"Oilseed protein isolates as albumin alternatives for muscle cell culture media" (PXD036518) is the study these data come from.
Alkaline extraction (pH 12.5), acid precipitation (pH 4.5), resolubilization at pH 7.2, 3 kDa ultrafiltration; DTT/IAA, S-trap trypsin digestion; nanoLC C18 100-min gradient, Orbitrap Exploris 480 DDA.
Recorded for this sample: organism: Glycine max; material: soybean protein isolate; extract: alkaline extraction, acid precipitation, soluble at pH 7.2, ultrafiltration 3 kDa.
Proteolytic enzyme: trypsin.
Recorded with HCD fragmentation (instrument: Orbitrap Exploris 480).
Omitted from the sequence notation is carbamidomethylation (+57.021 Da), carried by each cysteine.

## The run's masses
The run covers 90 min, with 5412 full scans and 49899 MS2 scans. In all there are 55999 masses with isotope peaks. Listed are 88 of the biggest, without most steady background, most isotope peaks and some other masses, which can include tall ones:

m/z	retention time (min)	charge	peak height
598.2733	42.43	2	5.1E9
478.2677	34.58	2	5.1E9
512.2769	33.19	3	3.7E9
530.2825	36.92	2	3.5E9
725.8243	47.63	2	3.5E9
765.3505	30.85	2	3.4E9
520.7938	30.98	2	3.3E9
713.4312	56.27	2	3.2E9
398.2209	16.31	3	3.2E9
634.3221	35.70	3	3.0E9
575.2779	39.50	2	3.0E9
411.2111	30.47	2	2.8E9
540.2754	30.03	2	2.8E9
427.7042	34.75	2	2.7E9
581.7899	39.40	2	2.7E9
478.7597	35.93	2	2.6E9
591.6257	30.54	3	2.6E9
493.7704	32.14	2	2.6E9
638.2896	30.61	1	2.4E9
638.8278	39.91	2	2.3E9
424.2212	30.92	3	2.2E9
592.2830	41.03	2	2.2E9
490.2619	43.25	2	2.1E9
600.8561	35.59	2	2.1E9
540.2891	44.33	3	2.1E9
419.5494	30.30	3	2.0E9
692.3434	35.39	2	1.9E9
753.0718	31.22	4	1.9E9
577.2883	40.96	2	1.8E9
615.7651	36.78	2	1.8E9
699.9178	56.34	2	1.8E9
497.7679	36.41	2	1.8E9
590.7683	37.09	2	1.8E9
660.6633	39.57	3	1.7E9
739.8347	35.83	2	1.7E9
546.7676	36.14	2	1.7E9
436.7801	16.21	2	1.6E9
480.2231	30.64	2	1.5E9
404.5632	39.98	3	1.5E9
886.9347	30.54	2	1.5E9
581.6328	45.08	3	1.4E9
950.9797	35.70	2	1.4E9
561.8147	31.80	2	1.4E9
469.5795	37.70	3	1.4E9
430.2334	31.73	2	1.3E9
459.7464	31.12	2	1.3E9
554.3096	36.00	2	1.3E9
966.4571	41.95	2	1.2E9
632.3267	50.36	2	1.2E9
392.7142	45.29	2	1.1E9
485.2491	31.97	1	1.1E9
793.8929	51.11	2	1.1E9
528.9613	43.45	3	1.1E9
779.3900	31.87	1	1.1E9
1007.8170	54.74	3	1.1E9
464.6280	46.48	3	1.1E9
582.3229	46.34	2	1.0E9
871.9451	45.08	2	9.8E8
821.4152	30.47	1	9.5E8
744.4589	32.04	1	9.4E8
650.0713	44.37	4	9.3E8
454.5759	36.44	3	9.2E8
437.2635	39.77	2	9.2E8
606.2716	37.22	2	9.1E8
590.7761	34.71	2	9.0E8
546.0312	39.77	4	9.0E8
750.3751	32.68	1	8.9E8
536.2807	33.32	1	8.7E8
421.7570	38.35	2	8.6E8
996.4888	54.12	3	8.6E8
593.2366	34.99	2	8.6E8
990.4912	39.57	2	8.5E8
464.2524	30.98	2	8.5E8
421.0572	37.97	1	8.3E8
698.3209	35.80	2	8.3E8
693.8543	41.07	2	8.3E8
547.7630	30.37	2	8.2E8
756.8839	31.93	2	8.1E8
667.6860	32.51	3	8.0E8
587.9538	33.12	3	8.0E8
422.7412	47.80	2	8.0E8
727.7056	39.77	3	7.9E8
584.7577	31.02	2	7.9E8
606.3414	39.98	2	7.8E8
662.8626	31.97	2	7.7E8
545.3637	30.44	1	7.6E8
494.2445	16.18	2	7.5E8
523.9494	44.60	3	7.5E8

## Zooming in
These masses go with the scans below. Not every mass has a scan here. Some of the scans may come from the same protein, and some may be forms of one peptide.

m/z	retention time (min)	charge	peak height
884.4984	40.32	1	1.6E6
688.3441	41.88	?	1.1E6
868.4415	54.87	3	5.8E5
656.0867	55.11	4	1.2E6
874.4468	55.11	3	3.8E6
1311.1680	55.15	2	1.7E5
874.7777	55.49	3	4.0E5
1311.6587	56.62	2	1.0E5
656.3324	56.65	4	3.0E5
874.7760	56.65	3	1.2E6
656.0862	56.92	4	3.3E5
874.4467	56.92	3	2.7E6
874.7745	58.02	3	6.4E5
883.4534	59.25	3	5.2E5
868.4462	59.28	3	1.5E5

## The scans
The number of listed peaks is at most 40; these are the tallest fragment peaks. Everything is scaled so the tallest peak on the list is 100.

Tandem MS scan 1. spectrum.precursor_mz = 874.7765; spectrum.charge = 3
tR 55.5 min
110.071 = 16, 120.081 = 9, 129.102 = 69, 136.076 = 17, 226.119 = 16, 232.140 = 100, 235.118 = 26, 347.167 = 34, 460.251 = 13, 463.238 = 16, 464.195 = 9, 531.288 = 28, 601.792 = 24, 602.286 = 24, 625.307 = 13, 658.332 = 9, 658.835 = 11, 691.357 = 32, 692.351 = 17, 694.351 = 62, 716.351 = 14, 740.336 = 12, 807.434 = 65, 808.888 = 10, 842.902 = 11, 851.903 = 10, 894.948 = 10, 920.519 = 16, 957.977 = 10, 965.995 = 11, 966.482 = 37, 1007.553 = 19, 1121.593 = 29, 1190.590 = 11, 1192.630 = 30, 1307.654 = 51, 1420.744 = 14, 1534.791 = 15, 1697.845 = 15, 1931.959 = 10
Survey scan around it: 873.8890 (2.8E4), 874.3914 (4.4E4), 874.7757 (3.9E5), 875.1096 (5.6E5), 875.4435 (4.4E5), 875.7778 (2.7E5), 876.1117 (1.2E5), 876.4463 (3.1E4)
Leading candidate: KNAMFVPHYNLN(+0.98)ANSIIYALN(+0.98)GR
Estimated probability: 0.99
Not ruled out: nothing close
Ion assignments: 110.07 -> immonium H; 120.08 -> immonium F; 136.08 -> immonium Y; 226.12 -> b2-NH3+; 232.14 -> y2+; 235.12 -> PH internal; 347.17 -> y3+; 460.25 -> y4+; 463.24 -> b8++; 464.20 -> NAMF internal; 531.29 -> y5+; 601.79 -> b10++; 625.31 -> PHYNL internal; 658.33 -> b11++; 658.84 -> b11++ isotope; 691.36 -> b6+; 694.35 -> y6+; 740.34 -> PHYNLN(+0.98) internal; 807.43 -> y7+; 842.90 -> b15-H2O++; 851.90 -> b15++; 920.52 -> y8+; 957.98 -> y17-NH3++; 966.48 -> y17++; 1007.55 -> y9+; 1121.59 -> y10+; 1190.59 -> y21++; 1192.63 -> y11+; 1307.65 -> y12+; 1420.74 -> y13+; 1534.79 -> y14+; 1697.85 -> y15+; 1931.96 -> y17+

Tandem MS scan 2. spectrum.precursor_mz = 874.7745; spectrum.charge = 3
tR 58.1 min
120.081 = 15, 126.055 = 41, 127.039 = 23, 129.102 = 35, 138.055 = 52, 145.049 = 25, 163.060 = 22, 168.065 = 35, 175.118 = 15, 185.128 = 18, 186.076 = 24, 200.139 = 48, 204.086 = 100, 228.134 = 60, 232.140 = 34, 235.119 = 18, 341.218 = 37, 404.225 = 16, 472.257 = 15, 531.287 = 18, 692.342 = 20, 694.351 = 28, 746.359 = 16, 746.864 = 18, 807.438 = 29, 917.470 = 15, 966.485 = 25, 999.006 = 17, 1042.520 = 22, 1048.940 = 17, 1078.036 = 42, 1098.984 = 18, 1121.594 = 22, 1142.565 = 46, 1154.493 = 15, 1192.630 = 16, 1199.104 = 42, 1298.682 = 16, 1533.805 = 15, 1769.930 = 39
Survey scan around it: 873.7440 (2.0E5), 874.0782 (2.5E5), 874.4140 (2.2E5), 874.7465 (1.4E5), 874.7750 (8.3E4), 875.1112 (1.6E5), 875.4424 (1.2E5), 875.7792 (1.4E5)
The same precursor as scan 1, but 3 min later. A modification may sit on another residue here, which would move the fragments between the two sites. Shared peaks include scan 1's y2+, y5+, y6+, y7+, y10+ and y11+.
Leading candidate: KN(+0.98)AMFVPHYNLNANSIIYALN(+0.98)GR
Estimated probability: 0.80
Not ruled out: something unlisted 0.20
Ion assignments: 120.08 -> immonium F; 175.12 -> y1+; 232.14 -> y2+; 404.23 -> y7++; 531.29 -> y5+; 692.34 -> b6+; 694.35 -> y6+; 807.44 -> y7+; 917.47 -> y16++; 1121.59 -> y10+; 1192.63 -> y11+; 1533.81 -> y14+

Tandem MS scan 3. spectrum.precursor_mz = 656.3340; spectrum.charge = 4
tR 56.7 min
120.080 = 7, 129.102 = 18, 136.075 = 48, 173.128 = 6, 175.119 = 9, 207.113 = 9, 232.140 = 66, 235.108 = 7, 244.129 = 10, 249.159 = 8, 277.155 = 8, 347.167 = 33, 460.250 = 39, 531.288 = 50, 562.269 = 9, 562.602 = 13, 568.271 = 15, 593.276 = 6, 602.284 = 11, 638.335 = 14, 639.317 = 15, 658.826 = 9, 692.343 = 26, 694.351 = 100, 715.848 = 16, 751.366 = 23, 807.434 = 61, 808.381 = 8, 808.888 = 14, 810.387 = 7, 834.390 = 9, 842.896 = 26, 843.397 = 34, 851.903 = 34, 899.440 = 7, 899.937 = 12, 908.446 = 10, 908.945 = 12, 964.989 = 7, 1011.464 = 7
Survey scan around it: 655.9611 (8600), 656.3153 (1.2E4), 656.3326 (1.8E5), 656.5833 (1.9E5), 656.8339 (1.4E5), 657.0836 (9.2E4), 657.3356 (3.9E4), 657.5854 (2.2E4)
Same neutral mass as scan 1, in a different charge state. A modification may sit on another residue here, which would move the fragments between the two sites. Recurring here: that scan's b15++, y2+, y3+, y4+, y5+, y6+ and y7+.
Leading candidate: KN(+0.98)AMFVPHYNLNANSIIYALN(+0.98)GR
Estimated probability: 0.98
Not ruled out: nothing close
Ion assignments: 120.08 -> immonium F; 136.08 -> immonium Y; 175.12 -> y1+; 207.11 -> YA-CO internal; 232.14 -> y2+; 235.11 -> YA internal; 244.13 -> b2+; 249.16 -> IY-CO internal; 277.16 -> IY internal; 347.17 -> y3+; 460.25 -> y4+; 531.29 -> y5+; 568.27 -> b15+++; 593.28 -> b5+; 602.28 -> b10++; 658.83 -> b11++; 692.34 -> b6+; 694.35 -> y6+; 715.85 -> b12++; 751.37 -> b13++; 807.43 -> y7+; 808.38 -> b14++; 808.89 -> b14++ isotope; 842.90 -> b15-H2O++; 843.40 -> b15-NH3++; 851.90 -> b15++; 899.44 -> b16-H2O++; 899.94 -> b16-NH3++; 908.45 -> b16++; 908.95 -> y16-NH3++; 964.99 -> b17++

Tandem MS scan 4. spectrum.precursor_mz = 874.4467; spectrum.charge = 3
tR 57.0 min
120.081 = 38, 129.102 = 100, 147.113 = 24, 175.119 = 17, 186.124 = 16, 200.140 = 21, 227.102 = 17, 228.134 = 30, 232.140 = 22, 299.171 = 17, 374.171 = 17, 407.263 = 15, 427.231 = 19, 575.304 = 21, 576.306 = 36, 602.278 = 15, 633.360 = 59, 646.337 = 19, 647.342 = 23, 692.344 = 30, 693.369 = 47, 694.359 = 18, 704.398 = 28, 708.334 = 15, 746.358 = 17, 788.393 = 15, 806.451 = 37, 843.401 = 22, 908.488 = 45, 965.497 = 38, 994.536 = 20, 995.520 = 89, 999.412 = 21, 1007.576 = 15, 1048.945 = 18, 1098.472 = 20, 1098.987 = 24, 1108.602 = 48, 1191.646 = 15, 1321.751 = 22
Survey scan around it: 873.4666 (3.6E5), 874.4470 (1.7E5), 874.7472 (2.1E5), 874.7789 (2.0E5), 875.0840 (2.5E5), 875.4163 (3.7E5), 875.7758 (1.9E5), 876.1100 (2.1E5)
Against scan 3, the neutral mass is about 0.99 Da lighter. Recurring here: scan 3's b6+, b10++, y1+ and y2+. Shifted by that mass: scan 3's y6+ to 693.37, y7+ to 806.45.
Leading candidate: KN(+0.98)AMFVPHYNLNANSIIYALNGR
Estimated probability: 0.85
Not ruled out: something unlisted 0.15
Ion assignments: 120.08 -> immonium F; 175.12 -> y1+; 227.10 -> b2-NH3+; 232.14 -> y2+; 299.17 -> LNA internal; 602.28 -> b10++; 692.34 -> b6+; 693.37 -> y6+; 806.45 -> y7+; 965.50 -> y17++; 1191.65 -> y11+

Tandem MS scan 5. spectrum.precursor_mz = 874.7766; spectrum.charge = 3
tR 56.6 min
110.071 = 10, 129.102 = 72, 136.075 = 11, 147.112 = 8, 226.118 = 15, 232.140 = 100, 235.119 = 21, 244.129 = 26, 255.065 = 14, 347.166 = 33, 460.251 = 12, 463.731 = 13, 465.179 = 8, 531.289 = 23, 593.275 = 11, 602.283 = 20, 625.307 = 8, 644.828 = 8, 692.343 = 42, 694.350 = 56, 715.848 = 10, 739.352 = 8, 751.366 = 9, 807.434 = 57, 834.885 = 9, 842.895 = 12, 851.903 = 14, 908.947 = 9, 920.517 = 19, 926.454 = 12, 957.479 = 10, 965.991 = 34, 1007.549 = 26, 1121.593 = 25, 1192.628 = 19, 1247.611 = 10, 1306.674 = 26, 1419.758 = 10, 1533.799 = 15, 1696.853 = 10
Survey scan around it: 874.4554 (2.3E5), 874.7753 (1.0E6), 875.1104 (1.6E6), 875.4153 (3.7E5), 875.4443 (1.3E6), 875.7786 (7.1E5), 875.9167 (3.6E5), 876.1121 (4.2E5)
The same precursor as scan 1. A modification may sit on another residue here, which would move the fragments between the two sites. Shared peaks include that scan's y4+, y5+, y6+, y7+, y8+, y9+, y10+ and y11+.
Leading candidate: KN(+0.98)AMFVPHYNLNANSIIYALN(+0.98)GR
Estimated probability: 0.95
Not ruled out: nothing close
Ion assignments: 110.07 -> immonium H; 136.08 -> immonium Y; 226.12 -> b2-H2O+; 232.14 -> y2+; 235.12 -> PH internal; 244.13 -> b2+; 347.17 -> y3+; 460.25 -> y4+; 463.73 -> b8++; 465.18 -> N(+0.98)AMF internal; 531.29 -> y5+; 593.28 -> b5+; 602.28 -> b10++; 625.31 -> PHYNL internal; 692.34 -> b6+; 694.35 -> y6+; 715.85 -> b12++; 739.35 -> PHYNLN internal; 751.37 -> b13++; 807.43 -> y7+; 842.90 -> b15-H2O++; 851.90 -> b15++; 908.95 -> y16-NH3++; 920.52 -> y8+; 926.45 -> b8+; 957.48 -> y17-NH3++; 965.99 -> y17++; 1007.55 -> y9+; 1121.59 -> y10+; 1192.63 -> y11+; 1247.61 -> y22++; 1306.67 -> y12+; 1419.76 -> y13+; 1533.80 -> y14+; 1696.85 -> y15+

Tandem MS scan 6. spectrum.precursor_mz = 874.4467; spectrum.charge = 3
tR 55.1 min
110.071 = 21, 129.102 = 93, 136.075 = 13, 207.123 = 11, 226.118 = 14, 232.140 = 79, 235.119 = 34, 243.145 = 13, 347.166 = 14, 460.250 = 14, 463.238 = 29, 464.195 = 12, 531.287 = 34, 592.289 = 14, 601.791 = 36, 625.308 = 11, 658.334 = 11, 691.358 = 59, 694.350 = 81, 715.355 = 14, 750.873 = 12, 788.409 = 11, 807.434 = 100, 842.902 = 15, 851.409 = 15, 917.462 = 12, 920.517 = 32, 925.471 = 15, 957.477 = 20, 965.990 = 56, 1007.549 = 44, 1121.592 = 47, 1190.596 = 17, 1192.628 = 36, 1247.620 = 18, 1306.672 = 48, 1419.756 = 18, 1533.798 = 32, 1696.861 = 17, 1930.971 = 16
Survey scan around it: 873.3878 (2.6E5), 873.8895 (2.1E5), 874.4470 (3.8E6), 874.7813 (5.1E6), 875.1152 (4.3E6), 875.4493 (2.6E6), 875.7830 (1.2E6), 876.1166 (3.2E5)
Relative to scan 3, this peptide measures about 0.99 Da lighter. Recurring here: scan 3's y2+, y3+, y4+, y5+, y6+ and y7+. Moved by the same mass, divided by the ion's charge: that scan's b2+ to 243.15, b5+ to 592.29, b6+ to 691.36, b10++ to 601.79, b11++ to 658.33.
Leading candidate: KNAMFVPHYNLNANSIIYALN(+0.98)GR
Estimated probability: 0.99
Not ruled out: nothing close
Ion assignments: 110.07 -> immonium H; 136.08 -> immonium Y; 207.12 -> PH-CO internal; 226.12 -> b2-NH3+; 232.14 -> y2+; 235.12 -> PH internal; 243.15 -> b2+; 347.17 -> y3+; 460.25 -> y4+; 463.24 -> b8++; 464.20 -> NAMF internal; 531.29 -> y5+; 592.29 -> b5+; 601.79 -> b10++; 625.31 -> PHYNL internal; 658.33 -> b11++; 691.36 -> b6+; 694.35 -> y6+; 715.36 -> b12++; 750.87 -> b13++; 788.41 -> b7+; 807.43 -> y7+; 842.90 -> b15-NH3++; 851.41 -> b15++; 917.46 -> y16++; 920.52 -> y8+; 925.47 -> b8+; 957.48 -> y17-NH3++; 965.99 -> y17++; 1007.55 -> y9+; 1121.59 -> y10+; 1192.63 -> y11+; 1306.67 -> y12+; 1419.76 -> y13+; 1533.80 -> y14+; 1696.86 -> y15+; 1930.97 -> y17+

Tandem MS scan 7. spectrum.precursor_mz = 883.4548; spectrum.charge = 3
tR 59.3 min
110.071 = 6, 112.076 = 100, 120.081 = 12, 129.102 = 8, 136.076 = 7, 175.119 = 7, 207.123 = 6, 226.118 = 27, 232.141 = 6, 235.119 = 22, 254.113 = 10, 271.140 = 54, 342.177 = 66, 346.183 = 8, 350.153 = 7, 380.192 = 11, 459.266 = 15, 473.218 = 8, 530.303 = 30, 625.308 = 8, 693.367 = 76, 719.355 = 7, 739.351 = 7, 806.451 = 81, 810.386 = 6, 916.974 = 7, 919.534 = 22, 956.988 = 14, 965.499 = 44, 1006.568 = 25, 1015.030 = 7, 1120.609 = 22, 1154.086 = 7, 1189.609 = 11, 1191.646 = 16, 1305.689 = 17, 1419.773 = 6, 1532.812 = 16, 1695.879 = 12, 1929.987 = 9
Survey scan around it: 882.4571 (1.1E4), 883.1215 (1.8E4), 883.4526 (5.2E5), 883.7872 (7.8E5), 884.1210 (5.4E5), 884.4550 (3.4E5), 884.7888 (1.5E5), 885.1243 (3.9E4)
Against scan 4, the neutral mass is about 27.02 Da heavier. The peaks in common include that scan's y1+, y2+, y6+, y7+, y11+ and y17++. Shifted by that mass: that scan's b6+ to 719.36.
Leading candidate: K(+27.99)NAMFVPHYNLNANSIIYALNGR
Estimated probability: 0.85
Not ruled out: something unlisted 0.15
Ion assignments: 110.07 -> immonium H; 120.08 -> immonium F; 129.10 -> a1+; 136.08 -> b2++; 175.12 -> y1+; 207.12 -> PH-CO internal; 232.14 -> y2+; 235.12 -> PH internal; 254.11 -> b2-NH3+; 271.14 -> b2+; 342.18 -> b3+; 346.18 -> y3+; 350.15 -> AMF internal; 459.27 -> y4+; 473.22 -> b4+; 530.30 -> y5+; 625.31 -> PHYNL internal; 693.37 -> y6+; 719.36 -> b6+; 739.35 -> PHYNLN internal; 806.45 -> y7+; 916.97 -> y16++; 919.53 -> y8+; 956.99 -> y17-NH3++; 965.50 -> y17++; 1006.57 -> y9+; 1015.03 -> y18++; 1120.61 -> y10+; 1154.09 -> y20++; 1189.61 -> y21++; 1191.65 -> y11+; 1305.69 -> y12+; 1532.81 -> y14+; 1695.88 -> y15+; 1929.99 -> y17+

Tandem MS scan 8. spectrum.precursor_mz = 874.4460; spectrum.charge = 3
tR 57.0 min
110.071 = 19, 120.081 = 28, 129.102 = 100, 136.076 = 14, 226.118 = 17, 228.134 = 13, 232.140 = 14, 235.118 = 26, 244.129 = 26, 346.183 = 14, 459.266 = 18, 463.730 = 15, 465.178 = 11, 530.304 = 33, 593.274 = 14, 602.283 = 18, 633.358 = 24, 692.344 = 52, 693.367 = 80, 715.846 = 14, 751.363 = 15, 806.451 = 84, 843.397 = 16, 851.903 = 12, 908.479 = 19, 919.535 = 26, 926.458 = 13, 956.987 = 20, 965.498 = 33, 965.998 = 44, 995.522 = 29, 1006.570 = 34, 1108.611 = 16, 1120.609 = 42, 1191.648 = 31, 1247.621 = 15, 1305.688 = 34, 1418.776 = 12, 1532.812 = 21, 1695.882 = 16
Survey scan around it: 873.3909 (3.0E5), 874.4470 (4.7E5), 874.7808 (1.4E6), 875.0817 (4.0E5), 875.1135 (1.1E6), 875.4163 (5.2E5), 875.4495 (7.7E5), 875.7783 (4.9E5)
The same precursor as scan 4 and at about the same time. The peaks in common include scan 4's b6+, b10++, y2+, y6+, y7+, y11+ and y17++.
Leading candidate: KN(+0.98)AMFVPHYNLNANSIIYALNGR
Estimated probability: 0.95
Not ruled out: nothing close
Ion assignments: 110.07 -> immonium H; 120.08 -> immonium F; 136.08 -> immonium Y; 226.12 -> b2-H2O+; 228.13 -> NL internal; 232.14 -> y2+; 235.12 -> PH internal; 244.13 -> b2+; 346.18 -> y3+; 459.27 -> y4+; 463.73 -> b8++; 465.18 -> N(+0.98)AMF internal; 530.30 -> y5+; 593.27 -> b5+; 602.28 -> b10++; 692.34 -> b6+; 693.37 -> y6+; 715.85 -> b12++; 751.36 -> b13++; 806.45 -> y7+; 843.40 -> b15-NH3++; 851.90 -> b15++; 919.54 -> y8+; 926.46 -> b8+; 956.99 -> y17-NH3++; 965.50 -> y17++; 966.00 -> y17++ isotope; 1006.57 -> y9+; 1120.61 -> y10+; 1191.65 -> y11+; 1305.69 -> y12+; 1418.78 -> y13+; 1532.81 -> y14+; 1695.88 -> y15+

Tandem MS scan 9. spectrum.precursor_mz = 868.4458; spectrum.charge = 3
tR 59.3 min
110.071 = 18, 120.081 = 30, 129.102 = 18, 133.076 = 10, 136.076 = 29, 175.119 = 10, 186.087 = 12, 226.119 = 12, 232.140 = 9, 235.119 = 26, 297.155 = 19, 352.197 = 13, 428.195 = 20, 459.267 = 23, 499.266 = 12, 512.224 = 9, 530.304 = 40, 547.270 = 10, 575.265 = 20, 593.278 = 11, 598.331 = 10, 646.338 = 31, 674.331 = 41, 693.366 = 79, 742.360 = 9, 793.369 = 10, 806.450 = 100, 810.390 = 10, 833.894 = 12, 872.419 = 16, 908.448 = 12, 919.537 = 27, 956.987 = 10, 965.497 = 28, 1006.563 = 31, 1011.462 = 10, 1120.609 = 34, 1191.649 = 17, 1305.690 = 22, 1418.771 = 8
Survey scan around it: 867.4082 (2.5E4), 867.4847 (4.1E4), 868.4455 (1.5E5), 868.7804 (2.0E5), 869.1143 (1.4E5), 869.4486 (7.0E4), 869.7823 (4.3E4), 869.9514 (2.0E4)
Relative to scan 8, this peptide measures about 18.00 Da lighter. The peaks in common include that scan's y7+, y8+, y9+, y10+, y11+, y12+, y13+ and y17++. Shifted by that mass, divided by the ion's charge: scan 8's b5+ to 575.27, b6+ to 674.33, b8+ to 908.45, b10++ to 593.28, b13++ to 742.36.
Leading candidate: KN(-17.03)AMFVPHYNLNANSIIYALNGR
Estimated probability: 0.70
Not ruled out: something unlisted 0.30
Ion assignments: 110.07 -> immonium H; 120.08 -> immonium F; 136.08 -> immonium Y; 175.12 -> y1+; 186.09 -> NA internal; 226.12 -> b2+; 232.14 -> y2+; 235.12 -> PH internal; 297.16 -> b3+; 428.20 -> b4+; 459.27 -> y4+; 512.22 -> PHYN internal; 530.30 -> y5+; 547.27 -> a5+; 575.27 -> b5+; 593.28 -> b10++; 646.34 -> a6+; 674.33 -> b6+; 693.37 -> y6+; 742.36 -> b13++; 806.45 -> y7+; 833.89 -> b15-H2O++; 908.45 -> b8+; 919.54 -> y8+; 956.99 -> y17-NH3++; 965.50 -> y17++; 1006.56 -> y9+; 1120.61 -> y10+; 1191.65 -> y11+; 1305.69 -> y12+; 1418.77 -> y13+

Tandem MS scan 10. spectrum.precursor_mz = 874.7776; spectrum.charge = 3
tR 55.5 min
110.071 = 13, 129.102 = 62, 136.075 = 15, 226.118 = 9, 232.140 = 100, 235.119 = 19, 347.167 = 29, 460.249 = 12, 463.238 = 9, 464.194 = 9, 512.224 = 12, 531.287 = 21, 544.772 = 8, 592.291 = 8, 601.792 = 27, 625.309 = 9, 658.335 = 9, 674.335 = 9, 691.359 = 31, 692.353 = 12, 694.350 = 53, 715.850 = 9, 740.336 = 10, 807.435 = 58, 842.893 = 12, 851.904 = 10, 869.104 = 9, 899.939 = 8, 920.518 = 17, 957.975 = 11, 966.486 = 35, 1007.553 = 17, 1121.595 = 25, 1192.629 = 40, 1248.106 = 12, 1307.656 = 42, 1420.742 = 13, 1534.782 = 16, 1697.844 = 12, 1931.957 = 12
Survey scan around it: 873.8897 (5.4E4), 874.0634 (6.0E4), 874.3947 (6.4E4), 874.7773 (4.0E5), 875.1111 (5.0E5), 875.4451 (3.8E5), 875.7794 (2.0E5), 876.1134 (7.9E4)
The same precursor as scan 5. A modification may sit on another residue here, which would move the fragments between the two sites. The peaks in common include scan 5's y4+, y5+, y6+, y7+, y8+, y9+, y10+ and y11+.
Leading candidate: KNAMFVPHYNLN(+0.98)ANSIIYALN(+0.98)GR
Estimated probability: 0.99
Not ruled out: nothing close
Ion assignments: 110.07 -> immonium H; 136.08 -> immonium Y; 226.12 -> b2-NH3+; 232.14 -> y2+; 235.12 -> PH internal; 347.17 -> y3+; 460.25 -> y4+; 463.24 -> b8++; 464.19 -> NAMF internal; 512.22 -> PHYN internal; 531.29 -> y5+; 544.77 -> b9++; 592.29 -> b5+; 601.79 -> b10++; 625.31 -> PHYNL internal; 658.34 -> b11++; 674.34 -> b6-NH3+; 691.36 -> b6+; 694.35 -> y6+; 715.85 -> b12++; 740.34 -> PHYNLN(+0.98) internal; 807.44 -> y7+; 842.89 -> b15-H2O++; 851.90 -> b15++; 869.10 -> precursor-NH3+++; 899.94 -> b16-NH3++; 920.52 -> y8+; 957.98 -> y17-NH3++; 966.49 -> y17++; 1007.55 -> y9+; 1121.60 -> y10+; 1192.63 -> y11+; 1307.66 -> y12+; 1420.74 -> y13+; 1534.78 -> y14+; 1697.84 -> y15+; 1931.96 -> y17+

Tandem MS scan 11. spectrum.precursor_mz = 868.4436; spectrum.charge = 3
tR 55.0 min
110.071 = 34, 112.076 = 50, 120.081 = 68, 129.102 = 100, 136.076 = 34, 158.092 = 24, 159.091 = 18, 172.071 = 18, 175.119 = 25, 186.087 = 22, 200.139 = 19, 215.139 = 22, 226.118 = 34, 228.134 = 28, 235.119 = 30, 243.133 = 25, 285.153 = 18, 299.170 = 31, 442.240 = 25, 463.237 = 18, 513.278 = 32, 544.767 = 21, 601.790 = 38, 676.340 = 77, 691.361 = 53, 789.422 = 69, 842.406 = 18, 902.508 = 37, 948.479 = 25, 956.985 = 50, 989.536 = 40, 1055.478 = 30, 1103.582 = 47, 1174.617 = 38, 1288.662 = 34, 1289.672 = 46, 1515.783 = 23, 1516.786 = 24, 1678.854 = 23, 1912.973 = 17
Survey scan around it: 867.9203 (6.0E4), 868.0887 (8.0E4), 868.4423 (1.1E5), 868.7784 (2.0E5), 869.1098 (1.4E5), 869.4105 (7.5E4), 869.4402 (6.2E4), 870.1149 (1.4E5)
Compared with scan 6, this peptide measures about 18.01 Da lighter. Shared peaks include scan 6's b6+, b8++ and b10++. Shifted by that mass: that scan's y4+ to 442.24, y5+ to 513.28, y6+ to 676.34, y7+ to 789.42, y8+ to 902.51.
Leading candidate: KNAMFVPHYNLNANSIIYALN(-17.03)GR
Estimated probability: 0.70
Not ruled out: something unlisted 0.30
Ion assignments: 110.07 -> immonium H; 120.08 -> immonium F; 136.08 -> immonium Y; 158.09 -> y1-NH3+; 175.12 -> y1+; 186.09 -> NA internal; 200.14 -> NL-CO internal; 226.12 -> b2-NH3+; 228.13 -> NL internal; 235.12 -> PH internal; 299.17 -> LNA internal; 442.24 -> y4+; 463.24 -> b8++; 513.28 -> y5+; 544.77 -> b9++; 601.79 -> b10++; 676.34 -> y6+; 691.36 -> b6+; 789.42 -> y7+; 842.41 -> b15-H2O++; 902.51 -> y8+; 948.48 -> y17-NH3++; 956.99 -> y17++; 989.54 -> y9+; 1103.58 -> y10+; 1174.62 -> y11+; 1288.66 -> y12+; 1289.67 -> y12+ isotope; 1515.78 -> y14+; 1516.79 -> y14+ isotope; 1678.85 -> y15+; 1912.97 -> y17+

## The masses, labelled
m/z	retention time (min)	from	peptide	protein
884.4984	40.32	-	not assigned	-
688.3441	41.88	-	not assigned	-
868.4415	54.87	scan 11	KNAMFVPHYNLNANSIIYALN(-17.03)GR (uncertain)	GY1 (or a close relative), if the peptide is right
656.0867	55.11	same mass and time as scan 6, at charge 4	KNAMFVPHYNLNANSIIYALN(+0.98)GR	GY1 (or a close relative)
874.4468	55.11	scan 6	KNAMFVPHYNLNANSIIYALN(+0.98)GR	GY1 (or a close relative)
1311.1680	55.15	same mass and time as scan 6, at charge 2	KNAMFVPHYNLNANSIIYALN(+0.98)GR	GY1 (or a close relative)
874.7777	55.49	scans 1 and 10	KNAMFVPHYNLN(+0.98)ANSIIYALN(+0.98)GR	GY1 (or a close relative)
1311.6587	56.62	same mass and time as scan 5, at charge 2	KN(+0.98)AMFVPHYNLNANSIIYALN(+0.98)GR	GY1 (or a close relative)
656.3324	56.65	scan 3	KN(+0.98)AMFVPHYNLNANSIIYALN(+0.98)GR	GY1 (or a close relative)
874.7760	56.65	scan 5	KN(+0.98)AMFVPHYNLNANSIIYALN(+0.98)GR	GY1 (or a close relative)
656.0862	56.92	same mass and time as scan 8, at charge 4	KN(+0.98)AMFVPHYNLNANSIIYALNGR	GY1 (or a close relative)
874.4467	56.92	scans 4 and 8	KN(+0.98)AMFVPHYNLNANSIIYALNGR	GY1 (or a close relative)
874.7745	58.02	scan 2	KN(+0.98)AMFVPHYNLNANSIIYALN(+0.98)GR (uncertain)	GY1 (or a close relative), if the peptide is right
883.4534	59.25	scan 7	K(+27.99)NAMFVPHYNLNANSIIYALNGR	GY1 (or a close relative)
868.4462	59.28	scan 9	KN(-17.03)AMFVPHYNLNANSIIYALNGR (uncertain)	GY1 (or a close relative), if the peptide is right